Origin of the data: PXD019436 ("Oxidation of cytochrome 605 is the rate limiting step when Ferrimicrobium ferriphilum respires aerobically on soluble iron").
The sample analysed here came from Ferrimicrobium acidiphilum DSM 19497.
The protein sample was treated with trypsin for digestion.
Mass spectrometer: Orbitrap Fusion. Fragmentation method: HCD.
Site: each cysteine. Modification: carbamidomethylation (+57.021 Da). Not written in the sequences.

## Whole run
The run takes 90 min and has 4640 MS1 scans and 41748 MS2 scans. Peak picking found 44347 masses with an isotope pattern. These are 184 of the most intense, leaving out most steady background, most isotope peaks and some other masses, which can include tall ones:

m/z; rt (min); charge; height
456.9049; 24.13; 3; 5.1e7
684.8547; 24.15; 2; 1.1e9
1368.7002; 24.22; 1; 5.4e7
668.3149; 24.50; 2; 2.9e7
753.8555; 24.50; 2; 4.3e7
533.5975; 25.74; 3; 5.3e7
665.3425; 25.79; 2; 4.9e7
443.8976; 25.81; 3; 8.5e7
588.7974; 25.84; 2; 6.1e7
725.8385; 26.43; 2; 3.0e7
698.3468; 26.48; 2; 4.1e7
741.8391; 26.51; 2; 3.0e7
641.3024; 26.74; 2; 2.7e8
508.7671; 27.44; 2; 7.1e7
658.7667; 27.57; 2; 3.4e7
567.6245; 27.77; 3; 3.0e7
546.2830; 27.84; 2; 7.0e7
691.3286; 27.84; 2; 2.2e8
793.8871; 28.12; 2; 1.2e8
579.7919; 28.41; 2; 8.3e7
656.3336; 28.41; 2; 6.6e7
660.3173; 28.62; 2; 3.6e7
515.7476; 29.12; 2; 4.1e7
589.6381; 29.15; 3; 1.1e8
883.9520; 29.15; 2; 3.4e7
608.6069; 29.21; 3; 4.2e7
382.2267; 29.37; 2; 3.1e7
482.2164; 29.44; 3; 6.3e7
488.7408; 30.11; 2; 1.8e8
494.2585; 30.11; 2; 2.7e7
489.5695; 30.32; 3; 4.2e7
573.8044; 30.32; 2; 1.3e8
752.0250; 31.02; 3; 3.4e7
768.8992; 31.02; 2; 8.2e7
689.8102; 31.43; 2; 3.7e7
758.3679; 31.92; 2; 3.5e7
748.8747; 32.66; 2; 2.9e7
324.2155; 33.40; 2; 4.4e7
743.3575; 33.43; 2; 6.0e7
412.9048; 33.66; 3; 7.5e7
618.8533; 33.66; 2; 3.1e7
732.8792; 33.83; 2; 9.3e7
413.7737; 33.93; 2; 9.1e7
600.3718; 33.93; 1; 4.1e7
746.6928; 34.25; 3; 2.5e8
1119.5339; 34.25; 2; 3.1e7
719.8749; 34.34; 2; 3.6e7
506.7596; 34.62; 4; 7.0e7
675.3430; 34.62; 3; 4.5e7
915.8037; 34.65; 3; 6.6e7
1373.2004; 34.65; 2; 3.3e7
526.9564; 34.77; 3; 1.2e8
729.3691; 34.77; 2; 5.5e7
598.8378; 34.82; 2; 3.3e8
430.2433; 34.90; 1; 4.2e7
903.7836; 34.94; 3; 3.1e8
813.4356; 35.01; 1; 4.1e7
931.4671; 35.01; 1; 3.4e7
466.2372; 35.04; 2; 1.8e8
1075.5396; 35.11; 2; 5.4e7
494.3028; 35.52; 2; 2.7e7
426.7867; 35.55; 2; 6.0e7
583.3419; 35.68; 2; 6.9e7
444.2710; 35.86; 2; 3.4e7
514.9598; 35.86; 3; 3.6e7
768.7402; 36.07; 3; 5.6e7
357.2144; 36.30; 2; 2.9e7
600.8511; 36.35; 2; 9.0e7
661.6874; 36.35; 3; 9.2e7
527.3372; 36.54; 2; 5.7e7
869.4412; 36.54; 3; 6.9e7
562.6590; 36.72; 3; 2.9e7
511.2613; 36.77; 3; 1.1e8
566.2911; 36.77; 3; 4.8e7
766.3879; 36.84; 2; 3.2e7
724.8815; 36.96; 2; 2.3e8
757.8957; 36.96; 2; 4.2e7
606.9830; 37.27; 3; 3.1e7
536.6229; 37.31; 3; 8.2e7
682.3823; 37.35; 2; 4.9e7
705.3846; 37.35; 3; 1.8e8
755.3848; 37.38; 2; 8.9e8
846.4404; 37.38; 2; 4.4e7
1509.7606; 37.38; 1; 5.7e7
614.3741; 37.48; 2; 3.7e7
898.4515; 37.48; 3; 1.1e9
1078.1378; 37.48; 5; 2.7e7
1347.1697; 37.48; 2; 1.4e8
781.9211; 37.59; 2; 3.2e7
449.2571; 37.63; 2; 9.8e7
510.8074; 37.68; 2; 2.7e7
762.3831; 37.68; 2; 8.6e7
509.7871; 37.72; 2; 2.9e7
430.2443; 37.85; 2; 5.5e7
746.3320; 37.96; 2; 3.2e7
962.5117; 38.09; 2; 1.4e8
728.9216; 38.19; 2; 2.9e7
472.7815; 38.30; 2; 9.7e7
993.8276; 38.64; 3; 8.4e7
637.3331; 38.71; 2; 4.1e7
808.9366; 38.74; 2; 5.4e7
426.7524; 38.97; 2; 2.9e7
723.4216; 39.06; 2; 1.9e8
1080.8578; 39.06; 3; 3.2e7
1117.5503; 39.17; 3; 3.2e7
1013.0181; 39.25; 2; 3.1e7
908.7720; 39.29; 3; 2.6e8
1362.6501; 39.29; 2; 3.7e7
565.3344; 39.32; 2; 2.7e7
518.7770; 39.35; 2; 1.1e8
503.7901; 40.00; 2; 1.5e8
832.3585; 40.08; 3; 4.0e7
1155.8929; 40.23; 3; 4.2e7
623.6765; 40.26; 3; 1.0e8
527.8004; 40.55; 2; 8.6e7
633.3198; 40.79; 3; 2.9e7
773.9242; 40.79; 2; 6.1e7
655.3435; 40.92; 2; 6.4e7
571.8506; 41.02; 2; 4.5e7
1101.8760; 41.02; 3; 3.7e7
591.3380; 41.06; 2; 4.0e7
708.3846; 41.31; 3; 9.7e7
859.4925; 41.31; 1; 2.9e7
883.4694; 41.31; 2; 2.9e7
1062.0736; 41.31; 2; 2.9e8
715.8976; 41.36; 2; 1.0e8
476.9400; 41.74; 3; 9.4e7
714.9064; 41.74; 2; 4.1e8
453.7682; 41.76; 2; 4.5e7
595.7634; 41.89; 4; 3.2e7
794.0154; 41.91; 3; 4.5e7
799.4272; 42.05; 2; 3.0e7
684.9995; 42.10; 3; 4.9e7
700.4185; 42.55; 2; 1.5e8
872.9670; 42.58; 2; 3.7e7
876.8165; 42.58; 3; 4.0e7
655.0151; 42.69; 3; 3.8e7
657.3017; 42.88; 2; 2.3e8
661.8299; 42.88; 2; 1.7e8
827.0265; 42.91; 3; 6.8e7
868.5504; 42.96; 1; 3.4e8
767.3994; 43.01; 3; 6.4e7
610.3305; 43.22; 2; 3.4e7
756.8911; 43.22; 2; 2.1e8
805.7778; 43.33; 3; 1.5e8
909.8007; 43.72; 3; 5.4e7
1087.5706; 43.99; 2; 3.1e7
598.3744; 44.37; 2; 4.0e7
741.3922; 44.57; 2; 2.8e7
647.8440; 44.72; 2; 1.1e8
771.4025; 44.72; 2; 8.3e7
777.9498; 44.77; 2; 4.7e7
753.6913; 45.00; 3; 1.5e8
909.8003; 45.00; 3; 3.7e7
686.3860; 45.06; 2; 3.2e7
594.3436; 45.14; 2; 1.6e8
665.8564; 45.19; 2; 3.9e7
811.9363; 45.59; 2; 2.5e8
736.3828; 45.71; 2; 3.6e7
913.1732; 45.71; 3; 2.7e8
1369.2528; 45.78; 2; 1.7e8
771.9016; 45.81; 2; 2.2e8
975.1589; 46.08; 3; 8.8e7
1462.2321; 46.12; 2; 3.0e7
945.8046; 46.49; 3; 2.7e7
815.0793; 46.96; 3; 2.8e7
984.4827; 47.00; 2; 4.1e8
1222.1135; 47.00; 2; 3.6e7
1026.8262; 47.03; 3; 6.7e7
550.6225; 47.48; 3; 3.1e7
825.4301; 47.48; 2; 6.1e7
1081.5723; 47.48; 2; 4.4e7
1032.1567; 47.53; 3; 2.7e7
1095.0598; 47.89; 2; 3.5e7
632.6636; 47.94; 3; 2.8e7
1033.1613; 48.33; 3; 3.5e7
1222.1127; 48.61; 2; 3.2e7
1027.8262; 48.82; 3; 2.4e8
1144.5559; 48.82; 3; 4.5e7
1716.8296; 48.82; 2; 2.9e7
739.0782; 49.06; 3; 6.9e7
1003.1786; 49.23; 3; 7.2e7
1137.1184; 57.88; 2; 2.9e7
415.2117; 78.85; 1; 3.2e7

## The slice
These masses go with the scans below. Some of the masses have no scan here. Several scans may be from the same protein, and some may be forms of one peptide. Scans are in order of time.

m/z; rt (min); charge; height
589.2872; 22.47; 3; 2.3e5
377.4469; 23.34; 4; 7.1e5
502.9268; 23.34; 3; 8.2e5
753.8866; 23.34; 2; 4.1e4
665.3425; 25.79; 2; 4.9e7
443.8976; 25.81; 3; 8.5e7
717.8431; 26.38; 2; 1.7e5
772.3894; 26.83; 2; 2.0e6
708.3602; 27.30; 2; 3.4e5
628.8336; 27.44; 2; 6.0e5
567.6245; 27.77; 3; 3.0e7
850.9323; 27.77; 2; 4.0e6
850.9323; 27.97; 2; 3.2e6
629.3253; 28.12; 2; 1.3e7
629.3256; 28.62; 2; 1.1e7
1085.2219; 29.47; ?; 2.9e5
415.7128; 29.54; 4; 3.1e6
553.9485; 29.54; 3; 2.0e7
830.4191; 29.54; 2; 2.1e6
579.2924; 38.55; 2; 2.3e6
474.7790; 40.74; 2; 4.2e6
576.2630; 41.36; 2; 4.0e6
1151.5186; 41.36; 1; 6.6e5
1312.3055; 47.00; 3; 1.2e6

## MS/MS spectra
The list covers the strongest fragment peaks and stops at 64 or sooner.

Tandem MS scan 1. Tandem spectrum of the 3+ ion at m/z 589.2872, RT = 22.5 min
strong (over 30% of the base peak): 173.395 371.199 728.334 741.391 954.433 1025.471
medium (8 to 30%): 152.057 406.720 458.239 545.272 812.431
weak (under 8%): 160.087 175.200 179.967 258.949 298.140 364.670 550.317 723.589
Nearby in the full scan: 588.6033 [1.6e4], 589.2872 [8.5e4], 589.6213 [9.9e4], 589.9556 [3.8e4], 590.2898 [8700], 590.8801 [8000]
Fragment annotation: 458.239 = y4+; 545.272 = y5+ +S; 741.391 = y7+ +PV; 371.199 = y7++; 812.431 = y8+ +A; 406.720 = y8++; 728.334 = b7+; 364.670 = b7++; 954.433 = b9+ +PE; 1025.471 = b10+ +A; 298.140 = internal PEA
ID: VRGADNDPEAPVSPGER 90%
From: NADH-quinone oxidoreductase subunit I (nqo9, A0A0D8FXH4)

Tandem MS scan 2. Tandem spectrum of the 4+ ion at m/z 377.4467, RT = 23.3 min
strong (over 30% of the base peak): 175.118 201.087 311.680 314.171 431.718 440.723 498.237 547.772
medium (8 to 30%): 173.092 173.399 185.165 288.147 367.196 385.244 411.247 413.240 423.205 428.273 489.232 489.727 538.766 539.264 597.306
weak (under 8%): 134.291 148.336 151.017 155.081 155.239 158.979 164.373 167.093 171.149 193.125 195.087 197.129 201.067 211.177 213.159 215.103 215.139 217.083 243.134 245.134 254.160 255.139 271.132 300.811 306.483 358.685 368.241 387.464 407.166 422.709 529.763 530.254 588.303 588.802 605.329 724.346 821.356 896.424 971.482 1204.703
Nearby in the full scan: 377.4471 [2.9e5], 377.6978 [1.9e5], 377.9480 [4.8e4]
Fragment annotation: 175.118 = y1+ +R; 428.273 = y3+ +PR; 311.680 = y5++ +GH; 440.723 = y7++ +EE; 498.237 = y8++ +D; 547.772 = y9++ +V; 597.306 = y10++ +V; 201.087 = b2+ +AE; 314.171 = b3+ +L; 413.240 = b4+ +V; 411.247 = y3-NH3+; 605.329 = y5-NH3+; 367.196 = y6-H2O++; 431.718 = y7-H2O++; 489.232 = y8-H2O++; 489.727 = y8-NH3++; 538.766 = y9-H2O++; 588.303 = y10-H2O++; 173.092 = a2+; 385.244 = a4+; 167.093 = internal GH-CO; 185.165 = internal LV-CO; 195.087 = internal GH; 213.159 = internal LV; 215.103 = internal VD; 215.139 = internal EL-CO; 243.134 = internal EL; 254.160 = internal PR; 588.802 = y10-H2O++ 13C
ID: AELVVDEEGHPRR 99%
From: NADH-quinone oxidoreductase subunit I (nqo9, A0A0D8FXH4)

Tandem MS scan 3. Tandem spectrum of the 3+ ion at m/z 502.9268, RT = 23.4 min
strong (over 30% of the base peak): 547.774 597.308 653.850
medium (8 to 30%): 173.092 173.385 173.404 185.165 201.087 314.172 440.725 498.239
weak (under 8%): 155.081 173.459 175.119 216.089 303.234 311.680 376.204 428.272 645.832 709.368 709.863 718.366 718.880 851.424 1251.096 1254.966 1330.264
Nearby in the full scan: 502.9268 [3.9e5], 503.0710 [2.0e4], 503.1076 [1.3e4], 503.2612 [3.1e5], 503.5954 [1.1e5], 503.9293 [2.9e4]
Same neutral mass as scan 2, in a different charge state and at about the same time. The peaks in common include that scan's b3+, y1+, y3+, y5++, y7++, y8++, y9++ and y10++.
Fragment annotation: 175.119 = y1+ +R; 428.272 = y3+ +PR; 311.680 = y5++ +GH; 376.204 = y6++ +E; 440.725 = y7++ +E; 498.239 = y8++ +D; 547.774 = y9++ +V; 597.308 = y10++ +V; 653.850 = y11++ +L; 718.366 = y12++ +E; 201.087 = b2+ +AE; 314.172 = b3+ +L; 709.368 = y12-H2O++; 709.863 = y12-NH3++; 173.092 = a2+
ID: AELVVDEEGHPRR 99%
From: NADH-quinone oxidoreductase subunit I (nqo9, A0A0D8FXH4)

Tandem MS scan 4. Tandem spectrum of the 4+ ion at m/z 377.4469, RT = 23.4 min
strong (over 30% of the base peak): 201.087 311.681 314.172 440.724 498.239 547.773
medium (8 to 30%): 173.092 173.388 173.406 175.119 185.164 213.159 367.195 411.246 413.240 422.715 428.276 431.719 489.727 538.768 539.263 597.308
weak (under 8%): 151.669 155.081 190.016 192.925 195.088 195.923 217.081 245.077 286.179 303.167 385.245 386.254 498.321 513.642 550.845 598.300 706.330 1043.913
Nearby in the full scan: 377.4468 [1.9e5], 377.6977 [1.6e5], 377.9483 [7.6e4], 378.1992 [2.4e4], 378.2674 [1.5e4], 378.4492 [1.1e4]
The same neutral mass as scan 3, in a different charge state and at about the same time. Shared peaks include scan 3's b3+, y1+, y3+, y5++, y7++, y8++, y9++ and y10++.
Fragment annotation: 175.119 = y1+ +R; 428.276 = y3+ +PR; 311.681 = y5++ +GH; 440.724 = y7++ +EE; 498.239 = y8++ +D; 547.773 = y9++ +V; 597.308 = y10++ +V; 201.087 = b2+ +AE; 314.172 = b3+ +L; 413.240 = b4+ +V; 411.246 = y3-NH3+; 303.167 = y5-NH3++; 367.195 = y6-H2O++; 431.719 = y7-H2O++; 489.727 = y8-NH3++; 538.768 = y9-H2O++; 539.263 = y9-NH3++; 173.092 = a2+; 286.179 = a3+; 385.245 = a4+; 185.164 = internal LV-CO; 195.088 = internal GH; 213.159 = internal LV; 217.081 = internal DE-CO; 245.077 = internal DE
ID: AELVVDEEGHPRR 99%
From: NADH-quinone oxidoreductase subunit I (nqo9, A0A0D8FXH4)

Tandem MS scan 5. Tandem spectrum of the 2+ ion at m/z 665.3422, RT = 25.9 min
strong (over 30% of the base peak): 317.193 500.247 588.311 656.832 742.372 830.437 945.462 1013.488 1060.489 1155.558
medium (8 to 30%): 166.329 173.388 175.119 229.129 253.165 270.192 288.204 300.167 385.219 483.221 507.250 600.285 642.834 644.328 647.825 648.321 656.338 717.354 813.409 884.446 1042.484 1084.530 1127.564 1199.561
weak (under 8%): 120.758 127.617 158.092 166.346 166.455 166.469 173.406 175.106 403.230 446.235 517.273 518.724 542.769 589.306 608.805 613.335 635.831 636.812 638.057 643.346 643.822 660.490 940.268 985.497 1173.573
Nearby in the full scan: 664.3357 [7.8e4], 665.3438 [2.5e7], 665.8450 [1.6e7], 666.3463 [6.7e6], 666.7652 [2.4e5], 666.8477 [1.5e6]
Fragment annotation: 175.119 = y1+ +R; 317.193 = y3+ +AA; 446.235 = y4+ +E; 517.273 = y5+ +A; 588.311 = y6+ +A; 717.354 = y7+ +E; 830.437 = y8+ +L; 945.462 = y9+ +D; 1060.489 = y10+ +D; 608.805 = y11++ +R; 270.192 = b2+ +IR; 385.219 = b3+ +D; 500.247 = b4+ +D; 613.335 = b5+ +L; 742.372 = b6+ +E; 813.409 = b7+ +A; 884.446 = b8+ +A; 1013.488 = b9+ +E; 507.250 = b9++; 1084.530 = b10+ +A; 542.769 = b10++; 1155.558 = b11+ +A; 158.092 = y1-NH3+; 229.129 = y2-NH3+; 300.167 = y3-NH3+; 1042.484 = y10-H2O+; 1199.561 = y11-NH3+; 600.285 = y11-NH3++; 253.165 = b2-NH3+; 483.221 = b4-NH3+; 985.497 = a9+; 1127.564 = a11+; 656.338 = prec-H2O++; 656.832 = prec-NH3++
ID: IRDDLEAAEAAR 99%
From: ATP synthase subunit b (atpF, A0A0D8FWR0)

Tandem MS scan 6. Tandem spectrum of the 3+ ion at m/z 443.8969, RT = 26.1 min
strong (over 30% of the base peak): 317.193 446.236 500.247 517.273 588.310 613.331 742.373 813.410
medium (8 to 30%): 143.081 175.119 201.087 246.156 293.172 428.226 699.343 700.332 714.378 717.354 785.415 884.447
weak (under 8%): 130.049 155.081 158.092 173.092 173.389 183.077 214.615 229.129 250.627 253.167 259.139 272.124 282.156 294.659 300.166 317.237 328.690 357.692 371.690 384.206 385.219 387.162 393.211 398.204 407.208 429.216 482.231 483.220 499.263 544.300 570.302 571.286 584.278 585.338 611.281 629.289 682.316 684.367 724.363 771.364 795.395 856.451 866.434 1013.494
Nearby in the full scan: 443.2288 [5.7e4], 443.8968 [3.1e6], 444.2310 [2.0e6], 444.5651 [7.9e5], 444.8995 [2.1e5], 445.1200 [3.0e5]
Same neutral mass as scan 5, at another charge and at about the same time. The peaks in common include scan 5's b8+, b9+, y1+, y3+, y4+, y5+, y6+ and y7+.
Fragment annotation: 175.119 = y1+ +R; 246.156 = y2+ +A; 317.193 = y3+ +A; 446.236 = y4+ +E; 517.273 = y5+ +A; 259.139 = y5++; 588.310 = y6+ +A; 294.659 = y6++; 717.354 = y7+ +E; 385.219 = b3+ +IRD; 500.247 = b4+ +D; 250.627 = b4++; 613.331 = b5+ +L; 742.373 = b6+ +E; 371.690 = b6++; 813.410 = b7+ +A; 407.208 = b7++; 884.447 = b8+ +A; 1013.494 = b9+ +E; 158.092 = y1-NH3+; 229.129 = y2-NH3+; 300.166 = y3-NH3+; 428.226 = y4-H2O+; 214.615 = y4-H2O++; 499.263 = y5-H2O+; 570.302 = y6-H2O+; 571.286 = y6-NH3+; 699.343 = y7-H2O+; 700.332 = y7-NH3+; 253.167 = b2-NH3+; 482.231 = b4-H2O+; 483.220 = b4-NH3+; 724.363 = b6-H2O+; 795.395 = b7-H2O+; 398.204 = b7-H2O++; 866.434 = b8-H2O+; 585.338 = a5+; 714.378 = a6+; 785.415 = a7+; 856.451 = a8+; 143.081 = internal AA; 173.092 = internal EA-CO; 183.077 = internal EA-H2O; 201.087 = internal EA; 272.124 = internal EAA; 387.162 = internal RDD
ID: IRDDLEAAEAAR 99%
From: ATP synthase subunit b (atpF, A0A0D8FWR0)

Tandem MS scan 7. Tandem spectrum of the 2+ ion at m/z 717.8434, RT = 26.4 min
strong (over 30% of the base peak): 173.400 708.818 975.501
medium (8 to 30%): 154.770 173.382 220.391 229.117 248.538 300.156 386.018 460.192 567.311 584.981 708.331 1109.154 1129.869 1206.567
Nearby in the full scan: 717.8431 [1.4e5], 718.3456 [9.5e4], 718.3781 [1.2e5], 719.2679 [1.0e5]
Fragment annotation: 975.501 = y9+; 1206.567 = y11+ +AC; 229.117 = b2+ +VE; 300.156 = b3+ +A; 460.192 = b4+ +C
ID: VEACPTEAITESK 80%
From: NADH-quinone oxidoreductase subunit I (nqo9, A0A0D8FXH4), if the peptide is right

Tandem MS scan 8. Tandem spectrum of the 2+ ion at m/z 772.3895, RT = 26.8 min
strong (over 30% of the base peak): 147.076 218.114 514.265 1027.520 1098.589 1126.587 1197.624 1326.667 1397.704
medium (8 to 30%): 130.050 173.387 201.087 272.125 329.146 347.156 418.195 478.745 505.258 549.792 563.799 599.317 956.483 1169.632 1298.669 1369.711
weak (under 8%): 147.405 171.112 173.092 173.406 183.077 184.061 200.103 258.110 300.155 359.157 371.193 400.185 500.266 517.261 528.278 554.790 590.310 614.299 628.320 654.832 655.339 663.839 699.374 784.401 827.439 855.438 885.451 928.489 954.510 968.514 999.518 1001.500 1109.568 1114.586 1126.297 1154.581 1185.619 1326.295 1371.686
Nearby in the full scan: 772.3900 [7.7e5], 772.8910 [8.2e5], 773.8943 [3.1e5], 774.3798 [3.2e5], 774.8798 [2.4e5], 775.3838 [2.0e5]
Fragment annotation: 147.076 = y1+ +Q; 218.114 = y2+ +A; 347.156 = y3+ +E; 418.195 = y4+ +A; 517.261 = y5+ +V; 1001.500 = y9+; 1114.586 = y10+ +L; 1185.619 = y11+ +A; 1371.686 = y13+ +GE; 173.092 = b2+ +AT; 359.157 = b4+ +GE; 699.374 = b7+ +ALR; 827.439 = b8+ +Q; 956.483 = b9+ +E; 478.745 = b9++; 1027.520 = b10+ +A; 514.265 = b10++; 1126.587 = b11+ +V; 563.799 = b11++; 1197.624 = b12+ +A; 599.317 = b12++; 1326.667 = b13+ +E; 663.839 = b13++; 1397.704 = b14+ +A; 130.050 = y1-NH3+; 200.103 = y2-H2O+; 201.087 = y2-NH3+; 329.146 = y3-H2O+; 400.185 = y4-H2O+; 505.258 = b10-H2O++; 1109.568 = b11-NH3+; 554.790 = b11-H2O++; 590.310 = b12-H2O++; 654.832 = b13-H2O++; 928.489 = a9+; 999.518 = a10+; 1098.589 = a11+; 1169.632 = a12+; 1298.669 = a13+; 1369.711 = a14+; 171.112 = internal AV; 258.110 = internal QE; 272.125 = internal AEA; 300.155 = internal EAV; 371.193 = internal GEAL; 655.339 = b13-H2O++ 13C
ID: ATGEALRQEAVAEAQ 99%
From: ATP synthase subunit b (atpF, A0A0D8FWR0)

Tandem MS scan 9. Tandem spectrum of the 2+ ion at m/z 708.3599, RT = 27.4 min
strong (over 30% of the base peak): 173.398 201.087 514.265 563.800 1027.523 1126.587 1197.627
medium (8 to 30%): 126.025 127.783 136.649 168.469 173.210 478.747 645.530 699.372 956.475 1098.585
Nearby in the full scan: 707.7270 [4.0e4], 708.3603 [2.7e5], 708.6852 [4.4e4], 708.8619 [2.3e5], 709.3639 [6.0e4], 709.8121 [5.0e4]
Compared with scan 8, the neutral mass is about 128.06 Da lighter. The peaks in common include that scan's b9+, b9++, b10+, b10++, b11+, b11++ and b12+.
Fragment annotation: 956.475 = b9+; 478.747 = b9++; 1027.523 = b10+ +A; 514.265 = b10++; 1126.587 = b11+ +V; 563.800 = b11++; 1197.627 = b12+ +A; 201.087 = y2-H2O+
ID: ATGEALRQEAVAEA 90%
From: ATP synthase subunit b (atpF, A0A0D8FWR0)

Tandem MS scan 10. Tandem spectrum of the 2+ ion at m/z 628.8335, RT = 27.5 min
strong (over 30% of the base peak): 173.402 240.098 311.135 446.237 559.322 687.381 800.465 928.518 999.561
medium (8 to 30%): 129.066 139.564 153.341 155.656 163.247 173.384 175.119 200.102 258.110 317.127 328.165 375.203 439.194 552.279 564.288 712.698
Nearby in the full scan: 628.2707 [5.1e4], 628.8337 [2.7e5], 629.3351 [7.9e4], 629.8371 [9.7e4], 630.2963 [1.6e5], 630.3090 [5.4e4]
Fragment annotation: 175.119 = y1+ +R; 375.203 = y3+ +AE; 446.237 = y4+ +A; 559.322 = y5+ +I; 687.381 = y6+ +Q; 800.465 = y7+ +L; 928.518 = y8+ +Q; 999.561 = y9+ +A; 258.110 = b2+ +EQ; 240.098 = b2-H2O+; 311.135 = b3-H2O+; 439.194 = b4-H2O+; 552.279 = b5-H2O+; 200.102 = internal QA; 328.165 = internal QAQ
ID: EQAQLQIAAER 99%
From: ATP synthase subunit b (atpF, A0A0D8FWR0)

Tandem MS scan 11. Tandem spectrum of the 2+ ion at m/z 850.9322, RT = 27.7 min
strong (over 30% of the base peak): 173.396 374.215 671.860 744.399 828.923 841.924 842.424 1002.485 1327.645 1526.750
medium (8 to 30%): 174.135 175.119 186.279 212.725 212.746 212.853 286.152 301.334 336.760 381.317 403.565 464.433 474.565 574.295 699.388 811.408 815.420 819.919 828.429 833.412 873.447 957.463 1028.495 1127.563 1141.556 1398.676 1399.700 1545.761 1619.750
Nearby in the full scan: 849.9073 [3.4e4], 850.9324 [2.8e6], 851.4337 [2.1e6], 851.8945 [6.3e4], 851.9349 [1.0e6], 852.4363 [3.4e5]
Fragment annotation: 175.119 = y1+ +R; 374.215 = y3+ +AQ; 574.295 = y5+ +AE; 744.399 = y7+ +AV; 873.447 = y8+ +E; 1002.485 = y9+ +Q(deam); 671.860 = y12++ +ALR; 815.420 = y15++ +TGE; 699.388 = b7+; 828.429 = b8+ +Q(deam); 957.463 = b9+ +E; 1028.495 = b10+ +A; 1127.563 = b11+ +V; 1327.645 = b13+ +AE; 1398.676 = b14+ +A; 1526.750 = b15+ +Q; 286.152 = y2-NH3+; 1141.556 = y10-NH3+; 811.408 = b8-NH3+; 841.924 = prec-H2O++; 842.424 = prec-NH3++
ID: ATGEALRQ(deam)EAVAEAQR 99%
From: ATP synthase subunit b (atpF, A0A0D8FWR0)

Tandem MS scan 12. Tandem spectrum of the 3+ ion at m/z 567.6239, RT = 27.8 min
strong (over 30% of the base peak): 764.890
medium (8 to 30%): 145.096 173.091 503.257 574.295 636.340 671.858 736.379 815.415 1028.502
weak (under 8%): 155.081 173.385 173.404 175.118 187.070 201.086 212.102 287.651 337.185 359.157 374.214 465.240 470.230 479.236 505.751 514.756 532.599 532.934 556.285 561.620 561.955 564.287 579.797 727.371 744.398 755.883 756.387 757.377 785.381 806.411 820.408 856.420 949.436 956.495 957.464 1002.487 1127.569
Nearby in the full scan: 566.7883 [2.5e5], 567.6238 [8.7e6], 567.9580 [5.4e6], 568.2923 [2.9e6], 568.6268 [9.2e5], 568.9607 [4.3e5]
Same neutral mass as scan 11, at another charge and at about the same time. The peaks in common include that scan's b11+, y1+, y3+, y5+, y7+, y9+, y12++ and y15++.
Fragment annotation: 175.118 = y1+ +R; 374.214 = y3+ +AQ; 503.257 = y4+ +E; 574.295 = y5+ +A; 287.651 = y5++; 337.185 = y6++ +V; 744.398 = y7+ +A; 1002.487 = y9+ +Q(deam)E; 579.797 = y10++ +R; 636.340 = y11++ +L; 671.858 = y12++ +A; 736.379 = y13++ +E; 764.890 = y14++ +G; 815.415 = y15++ +T; 173.091 = b2+ +AT; 359.157 = b4+ +GE; 957.464 = b9+; 479.236 = b9++; 1028.502 = b10+ +A; 514.756 = b10++; 1127.569 = b11+ +V; 564.287 = b11++; 556.285 = y5-H2O+; 727.371 = y7-NH3+; 856.420 = y8-NH3+; 755.883 = y14-H2O++; 806.411 = y15-H2O++; 155.081 = b2-H2O+; 212.102 = b3-H2O+; 470.230 = b9-H2O++; 505.751 = b10-H2O++; 145.096 = a2+; 561.620 = prec-H2O+++; 187.070 = internal GE; 201.086 = internal EA; 561.955 = prec-H2O+++ 13C; 756.387 = y14-H2O++ 13C
ID: ATGEALRQ(deam)EAVAEAQR 95%
From: ATP synthase subunit b (atpF, A0A0D8FWR0)

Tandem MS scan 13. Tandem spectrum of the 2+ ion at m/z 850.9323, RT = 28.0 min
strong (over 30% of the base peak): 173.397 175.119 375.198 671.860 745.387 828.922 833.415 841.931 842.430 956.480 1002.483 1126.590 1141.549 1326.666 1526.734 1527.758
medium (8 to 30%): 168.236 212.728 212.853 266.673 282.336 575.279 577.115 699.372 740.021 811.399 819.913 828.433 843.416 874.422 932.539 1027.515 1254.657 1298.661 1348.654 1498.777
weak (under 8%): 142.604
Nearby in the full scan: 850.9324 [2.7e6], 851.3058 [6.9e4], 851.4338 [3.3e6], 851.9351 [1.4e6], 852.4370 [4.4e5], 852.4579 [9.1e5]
The same neutral mass as scan 12, in a different charge state and at about the same time. A modification may sit on another residue here, which would move the fragments between the two sites. The peaks in common include scan 12's y1+, y9+ and y12++.
Fragment annotation: 175.119 = y1+ +R; 375.198 = y3+ +AQ(deam); 575.279 = y5+ +AE; 745.387 = y7+ +AV; 874.422 = y8+ +E; 1002.483 = y9+ +Q; 671.860 = y12++ +ALR; 699.372 = b7+; 956.480 = b9+ +QE; 1027.515 = b10+ +A; 1126.590 = b11+ +V; 1326.666 = b13+ +AE; 1526.734 = b15+ +AQ(deam); 1141.549 = y10-NH3+; 1254.657 = y11-NH3+; 1298.661 = a13+; 841.931 = prec-H2O++; 842.430 = prec-NH3++
ID: ATGEALRQEAVAEAQ(deam)R 98%
From: ATP synthase subunit b (atpF, A0A0D8FWR0)

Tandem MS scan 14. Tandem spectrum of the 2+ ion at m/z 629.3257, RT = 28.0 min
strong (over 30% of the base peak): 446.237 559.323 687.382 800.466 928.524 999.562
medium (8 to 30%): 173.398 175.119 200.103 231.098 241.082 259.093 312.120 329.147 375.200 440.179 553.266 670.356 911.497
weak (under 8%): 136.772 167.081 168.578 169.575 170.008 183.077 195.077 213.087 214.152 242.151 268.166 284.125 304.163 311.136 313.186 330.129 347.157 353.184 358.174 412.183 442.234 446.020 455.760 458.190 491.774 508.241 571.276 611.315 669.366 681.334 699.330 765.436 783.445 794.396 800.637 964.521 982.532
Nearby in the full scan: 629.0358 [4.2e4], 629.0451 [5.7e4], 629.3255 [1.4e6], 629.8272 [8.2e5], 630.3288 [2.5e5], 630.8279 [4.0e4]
Relative to scan 10, this peptide measures about 0.98 Da heavier. The peaks in common include scan 10's y1+, y3+, y4+, y5+, y6+, y7+, y8+ and y9+. Shifted by that mass: that scan's b2+ to 259.093.
Fragment annotation: 175.119 = y1+ +R; 304.163 = y2+ +E; 375.200 = y3+ +A; 446.237 = y4+ +A; 559.323 = y5+ +I; 687.382 = y6+ +Q; 800.466 = y7+ +L; 928.524 = y8+ +Q; 999.562 = y9+ +A; 259.093 = b2+ +EQ(deam); 330.129 = b3+ +A; 458.190 = b4+ +Q; 571.276 = b5+ +L; 699.330 = b6+ +Q; 358.174 = y3-NH3+; 669.366 = y6-H2O+; 670.356 = y6-NH3+; 783.445 = y7-NH3+; 911.497 = y8-NH3+; 455.760 = y8-H2O++; 982.532 = y9-NH3+; 491.774 = y9-NH3++; 241.082 = b2-H2O+; 312.120 = b3-H2O+; 440.179 = b4-H2O+; 553.266 = b5-H2O+; 231.098 = a2+; 200.103 = internal AQ; 242.151 = internal QL; 313.186 = internal AQL; 329.147 = internal Q(deam)AQ; 442.234 = internal Q(deam)AQL
ID: EQ(deam)AQLQIAAER 98%
From: ATP synthase subunit b (atpF, A0A0D8FWR0)

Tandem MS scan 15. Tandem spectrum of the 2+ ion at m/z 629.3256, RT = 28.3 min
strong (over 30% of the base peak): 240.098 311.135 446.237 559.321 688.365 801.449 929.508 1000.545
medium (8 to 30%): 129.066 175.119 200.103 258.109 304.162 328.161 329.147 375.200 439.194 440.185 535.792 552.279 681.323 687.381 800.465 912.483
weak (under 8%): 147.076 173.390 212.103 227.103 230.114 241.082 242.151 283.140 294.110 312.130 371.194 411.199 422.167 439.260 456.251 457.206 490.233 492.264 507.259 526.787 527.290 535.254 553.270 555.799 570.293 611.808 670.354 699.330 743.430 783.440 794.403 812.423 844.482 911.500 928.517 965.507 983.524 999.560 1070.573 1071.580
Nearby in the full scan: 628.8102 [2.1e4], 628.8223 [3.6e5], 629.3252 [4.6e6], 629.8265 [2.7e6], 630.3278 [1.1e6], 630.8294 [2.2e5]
Same precursor as scan 14 and at about the same time. A modification may sit on another residue here, which would move the fragments between the two sites. The peaks in common include scan 14's b6+, y1+, y2+, y3+, y4+ and y5+.
Fragment annotation: 175.119 = y1+ +R; 304.162 = y2+ +E; 375.200 = y3+ +A; 446.237 = y4+ +A; 559.321 = y5+ +I; 688.365 = y6+ +Q(deam); 801.449 = y7+ +L; 929.508 = y8+ +Q; 1000.545 = y9+ +A; 258.109 = b2+ +EQ; 329.147 = b3+ +A; 457.206 = b4+ +Q; 570.293 = b5+ +L; 699.330 = b6+ +Q(deam); 812.423 = b7+ +I; 670.354 = y6-H2O+; 783.440 = y7-H2O+; 911.500 = y8-H2O+; 912.483 = y8-NH3+; 456.251 = y8-H2O++; 983.524 = y9-NH3+; 492.264 = y9-NH3++; 555.799 = y10-H2O++; 240.098 = b2-H2O+; 241.082 = b2-NH3+; 311.135 = b3-H2O+; 439.194 = b4-H2O+; 552.279 = b5-H2O+; 681.323 = b6-H2O+; 794.403 = b7-H2O+; 230.114 = a2+; 200.103 = internal QA; 242.151 = internal QL; 328.161 = internal QAQ; 371.194 = internal QLQ(deam)
ID: EQAQLQ(deam)IAAER 99%
From: ATP synthase subunit b (atpF, A0A0D8FWR0)

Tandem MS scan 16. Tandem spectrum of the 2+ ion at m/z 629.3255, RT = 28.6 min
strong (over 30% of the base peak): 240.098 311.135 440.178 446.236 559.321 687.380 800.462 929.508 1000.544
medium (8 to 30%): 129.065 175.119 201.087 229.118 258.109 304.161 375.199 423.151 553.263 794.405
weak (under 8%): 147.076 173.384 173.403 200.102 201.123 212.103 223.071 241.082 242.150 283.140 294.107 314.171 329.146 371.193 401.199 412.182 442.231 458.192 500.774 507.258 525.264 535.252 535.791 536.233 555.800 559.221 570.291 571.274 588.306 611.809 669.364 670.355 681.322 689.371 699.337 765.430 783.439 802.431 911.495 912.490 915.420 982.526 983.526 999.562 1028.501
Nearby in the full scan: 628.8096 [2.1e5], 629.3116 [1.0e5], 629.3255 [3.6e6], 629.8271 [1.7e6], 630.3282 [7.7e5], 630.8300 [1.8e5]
Same precursor as scan 15 and at about the same time. A modification may sit on another residue here, which would move the fragments between the two sites. The peaks in common include scan 15's b6+, y1+, y2+, y3+, y4+, y5+, y8+ and y9+.
Fragment annotation: 175.119 = y1+ +R; 304.161 = y2+ +E; 375.199 = y3+ +A; 446.236 = y4+ +A; 559.321 = y5+ +I; 687.380 = y6+ +Q; 800.462 = y7+ +L; 929.508 = y8+ +Q(deam); 1000.544 = y9+ +A; 500.774 = y9++; 258.109 = b2+ +EQ; 329.146 = b3+ +A; 458.192 = b4+ +Q(deam); 571.274 = b5+ +L; 699.337 = b6+ +Q; 669.364 = y6-H2O+; 670.355 = y6-NH3+; 783.439 = y7-NH3+; 911.495 = y8-H2O+; 982.526 = y9-H2O+; 983.526 = y9-NH3+; 555.800 = y10-H2O++; 240.098 = b2-H2O+; 241.082 = b2-NH3+; 311.135 = b3-H2O+; 440.178 = b4-H2O+; 553.263 = b5-H2O+; 681.322 = b6-H2O+; 794.405 = b7-H2O+; 200.102 = internal QA; 201.087 = internal AQ(deam); 242.150 = internal LQ; 314.171 = internal AQ(deam)L; 371.193 = internal Q(deam)LQ; 442.231 = internal QAQ(deam)L
ID: EQAQ(deam)LQIAAER 99%
From: ATP synthase subunit b (atpF, A0A0D8FWR0)

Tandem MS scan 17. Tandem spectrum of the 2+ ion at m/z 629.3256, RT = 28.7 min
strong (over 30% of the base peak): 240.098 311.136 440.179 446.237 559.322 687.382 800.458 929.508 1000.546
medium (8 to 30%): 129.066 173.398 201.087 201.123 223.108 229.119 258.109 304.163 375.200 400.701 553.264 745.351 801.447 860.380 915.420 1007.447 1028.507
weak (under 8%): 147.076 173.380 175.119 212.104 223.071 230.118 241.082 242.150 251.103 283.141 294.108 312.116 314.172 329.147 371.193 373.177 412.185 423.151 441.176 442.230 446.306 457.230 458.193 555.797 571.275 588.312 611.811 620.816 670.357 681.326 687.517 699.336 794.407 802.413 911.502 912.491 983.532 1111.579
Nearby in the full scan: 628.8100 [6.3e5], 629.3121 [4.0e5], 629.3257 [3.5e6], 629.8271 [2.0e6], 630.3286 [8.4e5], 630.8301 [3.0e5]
The same precursor as scan 15 and at about the same time. A modification may sit on another residue here, which would move the fragments between the two sites. Shared peaks include that scan's b6+, y1+, y2+, y3+, y4+, y5+, y8+ and y9+.
Fragment annotation: 175.119 = y1+ +R; 304.163 = y2+ +E; 375.200 = y3+ +A; 446.237 = y4+ +A; 559.322 = y5+ +I; 687.382 = y6+ +Q; 800.458 = y7+ +L; 929.508 = y8+ +Q(deam); 1000.546 = y9+ +A; 258.109 = b2+ +EQ; 329.147 = b3+ +A; 458.193 = b4+ +Q(deam); 571.275 = b5+ +L; 699.336 = b6+ +Q; 670.357 = y6-NH3+; 911.502 = y8-H2O+; 1111.579 = y10-NH3+; 555.797 = y10-H2O++; 240.098 = b2-H2O+; 241.082 = b2-NH3+; 311.136 = b3-H2O+; 440.179 = b4-H2O+; 553.264 = b5-H2O+; 681.326 = b6-H2O+; 794.407 = b7-H2O+; 230.118 = a2+; 620.816 = prec-NH3++; 201.087 = internal AQ(deam); 242.150 = internal LQ; 314.172 = internal AQ(deam)L; 371.193 = internal Q(deam)LQ; 442.230 = internal QAQ(deam)L
ID: EQAQ(deam)LQIAAER 99%
From: ATP synthase subunit b (atpF, A0A0D8FWR0)

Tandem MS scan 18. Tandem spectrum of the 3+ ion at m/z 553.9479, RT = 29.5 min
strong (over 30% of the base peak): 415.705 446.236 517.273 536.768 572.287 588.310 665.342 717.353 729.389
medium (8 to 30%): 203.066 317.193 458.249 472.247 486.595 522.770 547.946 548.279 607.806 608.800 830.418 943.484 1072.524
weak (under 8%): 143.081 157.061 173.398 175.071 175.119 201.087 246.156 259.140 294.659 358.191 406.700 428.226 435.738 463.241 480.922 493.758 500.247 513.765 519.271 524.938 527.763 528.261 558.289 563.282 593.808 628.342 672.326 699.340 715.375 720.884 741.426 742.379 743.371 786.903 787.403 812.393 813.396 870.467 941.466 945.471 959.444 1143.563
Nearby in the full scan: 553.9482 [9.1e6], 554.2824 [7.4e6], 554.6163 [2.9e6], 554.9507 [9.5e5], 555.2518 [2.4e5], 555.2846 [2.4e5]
Against scan 5, the neutral mass is about 330.15 Da heavier. Shared peaks include scan 5's y1+, y3+, y4+, y5+, y6+, y7+, y9+ and y11++. Shifted by that mass, divided by the ion's charge: scan 5's b3+ to 715.375 (b6+ here), b5+ to 943.484 (b8+ here), b6+ to 1072.524 (b9+ here), b7+ to 1143.563 (b10+ here), b9++ to 672.326 (b12++ here).
Fragment annotation: 175.119 = y1+ +R; 246.156 = y2+ +A; 317.193 = y3+ +A; 446.236 = y4+ +E; 517.273 = y5+ +A; 259.140 = y5++; 588.310 = y6+ +A; 294.659 = y6++; 717.353 = y7+ +E; 945.471 = y9+ +DL; 608.800 = y11++ +RD; 665.342 = y12++ +I; 729.389 = y13++ +K; 486.595 = y13+++; 786.903 = y14++ +D; 524.938 = y14+++; 203.066 = b2+ +SD; 715.375 = b6+; 358.191 = b6++; 415.705 = b7++ +D; 943.484 = b8+ +L; 472.247 = b8++; 1072.524 = b9+ +E; 536.768 = b9++; 1143.563 = b10+ +A; 572.287 = b10++; 607.806 = b11++ +A; 672.326 = b12++ +E; 428.226 = y4-H2O+; 500.247 = y5-NH3+; 699.340 = y7-H2O+; 812.393 = b7-H2O+; 406.700 = b7-H2O++; 463.241 = b8-H2O++; 527.763 = b9-H2O++; 563.282 = b10-H2O++; 175.071 = a2+; 547.946 = prec-H2O+++; 830.418 = prec++; 143.081 = internal AA; 201.087 = internal EA; 528.261 = b9-H2O++ 13C; 548.279 = prec-H2O+++ 13C; 787.403 = y14++ 13C
ID: SDKIRDDLEAAEAAR 99%
From: ATP synthase subunit b (atpF, A0A0D8FWR0)

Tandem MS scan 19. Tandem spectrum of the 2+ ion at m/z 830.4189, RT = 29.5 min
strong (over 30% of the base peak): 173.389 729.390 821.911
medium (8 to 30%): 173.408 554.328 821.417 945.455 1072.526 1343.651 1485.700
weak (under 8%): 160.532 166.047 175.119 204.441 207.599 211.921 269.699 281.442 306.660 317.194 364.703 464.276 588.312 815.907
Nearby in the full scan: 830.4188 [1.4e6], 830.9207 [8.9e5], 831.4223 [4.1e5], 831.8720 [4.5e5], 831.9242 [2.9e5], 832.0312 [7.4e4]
The same neutral mass as scan 18, in a different charge state and at about the same time. The peaks in common include that scan's b9+, y1+, y3+, y6+, y9+ and y13++.
Fragment annotation: 175.119 = y1+ +R; 317.194 = y3+ +AA; 588.312 = y6+ +AAE; 945.455 = y9+ +DLE; 729.390 = y13++; 1072.526 = b9+; 1343.651 = b12+ +AAE; 1485.700 = b14+ +AA; 821.417 = prec-H2O++; 821.911 = prec-NH3++
ID: SDKIRDDLEAAEAAR 90%
From: ATP synthase subunit b (atpF, A0A0D8FWR0)

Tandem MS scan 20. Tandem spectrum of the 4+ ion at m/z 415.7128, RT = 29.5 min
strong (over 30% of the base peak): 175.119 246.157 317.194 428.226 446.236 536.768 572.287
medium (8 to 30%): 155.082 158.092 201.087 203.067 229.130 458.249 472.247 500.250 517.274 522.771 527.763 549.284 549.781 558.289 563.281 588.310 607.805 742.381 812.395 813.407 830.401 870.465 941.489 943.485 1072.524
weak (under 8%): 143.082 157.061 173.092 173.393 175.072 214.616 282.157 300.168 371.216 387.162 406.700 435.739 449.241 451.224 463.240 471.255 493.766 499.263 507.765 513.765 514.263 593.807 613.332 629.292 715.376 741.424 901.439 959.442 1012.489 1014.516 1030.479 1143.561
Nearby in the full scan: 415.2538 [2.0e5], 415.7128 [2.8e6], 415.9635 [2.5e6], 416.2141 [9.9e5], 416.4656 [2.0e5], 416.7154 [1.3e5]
The same neutral mass as scan 18, in a different charge state and at about the same time. Shared peaks include scan 18's b10++, b11++, y1+, y2+, y3+, y4+, y5+ and y6+.
Fragment annotation: 175.119 = y1+ +R; 246.157 = y2+ +A; 317.194 = y3+ +A; 446.236 = y4+ +E; 517.274 = y5+ +A; 588.310 = y6+ +A; 203.067 = b2+ +SD; 715.376 = b6+; 830.401 = b7+ +D; 943.485 = b8+ +L; 472.247 = b8++; 1072.524 = b9+ +E; 536.768 = b9++; 1143.561 = b10+ +A; 572.287 = b10++; 607.805 = b11++ +A; 158.092 = y1-NH3+; 229.130 = y2-NH3+; 300.168 = y3-NH3+; 428.226 = y4-H2O+; 214.616 = y4-H2O++; 499.263 = y5-H2O+; 500.250 = y5-NH3+; 813.407 = y8-NH3+; 812.395 = b7-H2O+; 406.700 = b7-H2O++; 463.240 = b8-H2O++; 527.763 = b9-H2O++; 563.281 = b10-H2O++; 175.072 = a2+; 143.082 = internal AA; 173.092 = internal EA-CO; 201.087 = internal EA; 387.162 = internal RDD
ID: SDKIRDDLEAAEAAR 99%
From: ATP synthase subunit b (atpF, A0A0D8FWR0)

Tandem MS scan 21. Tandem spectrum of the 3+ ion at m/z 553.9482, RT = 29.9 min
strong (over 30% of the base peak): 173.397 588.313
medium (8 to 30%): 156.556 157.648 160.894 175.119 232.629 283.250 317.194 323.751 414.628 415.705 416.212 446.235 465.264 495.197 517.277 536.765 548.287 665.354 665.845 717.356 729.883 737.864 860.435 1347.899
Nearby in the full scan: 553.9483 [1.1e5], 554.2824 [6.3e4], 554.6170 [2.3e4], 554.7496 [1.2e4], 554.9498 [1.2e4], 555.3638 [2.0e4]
The same neutral mass as scan 19, at another charge and at about the same time. Recurring here: scan 19's y1+, y3+ and y6+.
Fragment annotation: 175.119 = y1+ +R; 317.194 = y3+ +AA; 446.235 = y4+ +E; 517.277 = y5+ +A; 588.313 = y6+ +A; 717.356 = y7+ +E; 665.354 = y12++; 415.705 = b7++; 536.765 = b9++ +LE
ID: SDKIRDDLEAAEAAR 99%
From: ATP synthase subunit b (atpF, A0A0D8FWR0)

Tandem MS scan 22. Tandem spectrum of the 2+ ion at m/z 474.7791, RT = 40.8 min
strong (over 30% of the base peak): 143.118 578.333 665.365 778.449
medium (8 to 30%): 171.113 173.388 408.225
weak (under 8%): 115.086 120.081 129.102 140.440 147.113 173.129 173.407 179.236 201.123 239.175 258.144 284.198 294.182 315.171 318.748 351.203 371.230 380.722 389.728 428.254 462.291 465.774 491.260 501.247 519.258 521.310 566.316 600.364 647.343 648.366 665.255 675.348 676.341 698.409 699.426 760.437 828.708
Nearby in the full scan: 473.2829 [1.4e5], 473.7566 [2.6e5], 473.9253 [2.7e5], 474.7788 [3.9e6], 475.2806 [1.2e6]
Fragment annotation: 147.113 = y1+ +K; 294.182 = y2+ +F; 351.203 = y3+ +G; 408.225 = y4+ +G; 521.310 = y5+ +L; 578.333 = y6+ +G; 665.365 = y7+ +S; 778.449 = y8+ +L; 389.728 = y8++; 171.113 = b2+ +GI; 284.198 = b3+ +L; 371.230 = b4+ +S; 428.254 = b5+ +G; 129.102 = y1-H2O+; 760.437 = y8-H2O+; 380.722 = y8-H2O++; 143.118 = a2+; 465.774 = prec-H2O++; 173.129 = internal LS-CO; 201.123 = internal LS; 258.144 = internal LSG; 120.081 = imm. F
ID: GILSGLGGFK 99%
From: NADH-quinone oxidoreductase subunit I (nqo9, A0A0D8FXH4)

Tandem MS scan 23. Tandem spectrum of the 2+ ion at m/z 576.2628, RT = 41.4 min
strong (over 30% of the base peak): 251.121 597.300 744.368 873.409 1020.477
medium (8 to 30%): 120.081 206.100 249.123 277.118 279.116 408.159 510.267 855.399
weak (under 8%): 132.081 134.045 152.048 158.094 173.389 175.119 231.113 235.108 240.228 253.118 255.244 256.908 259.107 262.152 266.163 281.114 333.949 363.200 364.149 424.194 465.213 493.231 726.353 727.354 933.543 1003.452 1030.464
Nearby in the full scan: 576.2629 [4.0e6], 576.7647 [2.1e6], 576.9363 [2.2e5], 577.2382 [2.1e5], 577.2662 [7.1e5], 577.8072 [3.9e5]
Fragment annotation: 175.119 = y1+ +R; 262.152 = y2+ +S; 363.200 = y3+ +T; 510.267 = y4+ +F; 597.300 = y5+ +S; 744.368 = y6+ +F; 873.409 = y7+ +E; 1020.477 = y8+ +F; 279.116 = b2+ +MF; 408.159 = b3+ +E; 158.094 = y1-NH3+; 726.353 = y6-H2O+; 855.399 = y7-H2O+; 1003.452 = y8-NH3+; 251.121 = a2+; 231.113 = internal FT-H2O; 235.108 = internal FS; 249.123 = internal FT; 259.107 = internal FE-H2O; 277.118 = internal FE; 364.149 = internal EFS; 120.081 = imm. F
ID: MFEFSFTSR 99%
From: NADH-quinone oxidoreductase subunit I (nqo9, A0A0D8FXH4)

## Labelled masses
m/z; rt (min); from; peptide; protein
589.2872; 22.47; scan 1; VRGADNDPEAPVSPGER; nqo9
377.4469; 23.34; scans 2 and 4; AELVVDEEGHPRR; nqo9
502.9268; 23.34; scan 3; AELVVDEEGHPRR; nqo9
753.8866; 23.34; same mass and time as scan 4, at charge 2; AELVVDEEGHPRR; nqo9
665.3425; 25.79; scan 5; IRDDLEAAEAAR; atpF
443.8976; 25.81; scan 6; IRDDLEAAEAAR; atpF
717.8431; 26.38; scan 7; VEACPTEAITESK (uncertain); nqo9, if the peptide is right
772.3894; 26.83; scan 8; ATGEALRQEAVAEAQ; atpF
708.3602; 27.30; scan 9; ATGEALRQEAVAEA; atpF
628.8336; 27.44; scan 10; EQAQLQIAAER; atpF
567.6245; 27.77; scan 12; ATGEALRQ(deam)EAVAEAQR; atpF
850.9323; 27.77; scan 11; ATGEALRQ(deam)EAVAEAQR; atpF
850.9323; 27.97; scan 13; ATGEALRQEAVAEAQ(deam)R; atpF
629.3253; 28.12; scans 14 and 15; EQAQLQ(deam)IAAER; atpF
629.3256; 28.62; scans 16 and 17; EQAQ(deam)LQIAAER; atpF
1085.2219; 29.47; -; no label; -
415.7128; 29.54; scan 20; SDKIRDDLEAAEAAR; atpF
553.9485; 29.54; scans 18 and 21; SDKIRDDLEAAEAAR; atpF
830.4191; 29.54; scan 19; SDKIRDDLEAAEAAR; atpF
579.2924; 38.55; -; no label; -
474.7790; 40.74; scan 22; GILSGLGGFK; nqo9
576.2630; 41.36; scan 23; MFEFSFTSR; nqo9
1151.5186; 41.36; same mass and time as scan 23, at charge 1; MFEFSFTSR; nqo9
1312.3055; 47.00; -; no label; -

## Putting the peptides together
- Scans 1, 2, 3, 4, 22 and 23: 4 peptides of NADH-quinone oxidoreductase subunit I (nqo9, A0A0D8FXH4). These scans cover residues 2-11, 70-86, 118-126 and 134-146 of its 227 residues. Scan 7 may belong here too.
- Scans 5, 6, 8, 9, 10, 11, 12, 13, 14, 15, 16, 17, 18, 19, 20 and 21: 6 peptides of ATP synthase subunit b (atpF, A0A0D8FWR0). These scans cover residues 50-64, 94-109 and 116-126 of its 172 residues.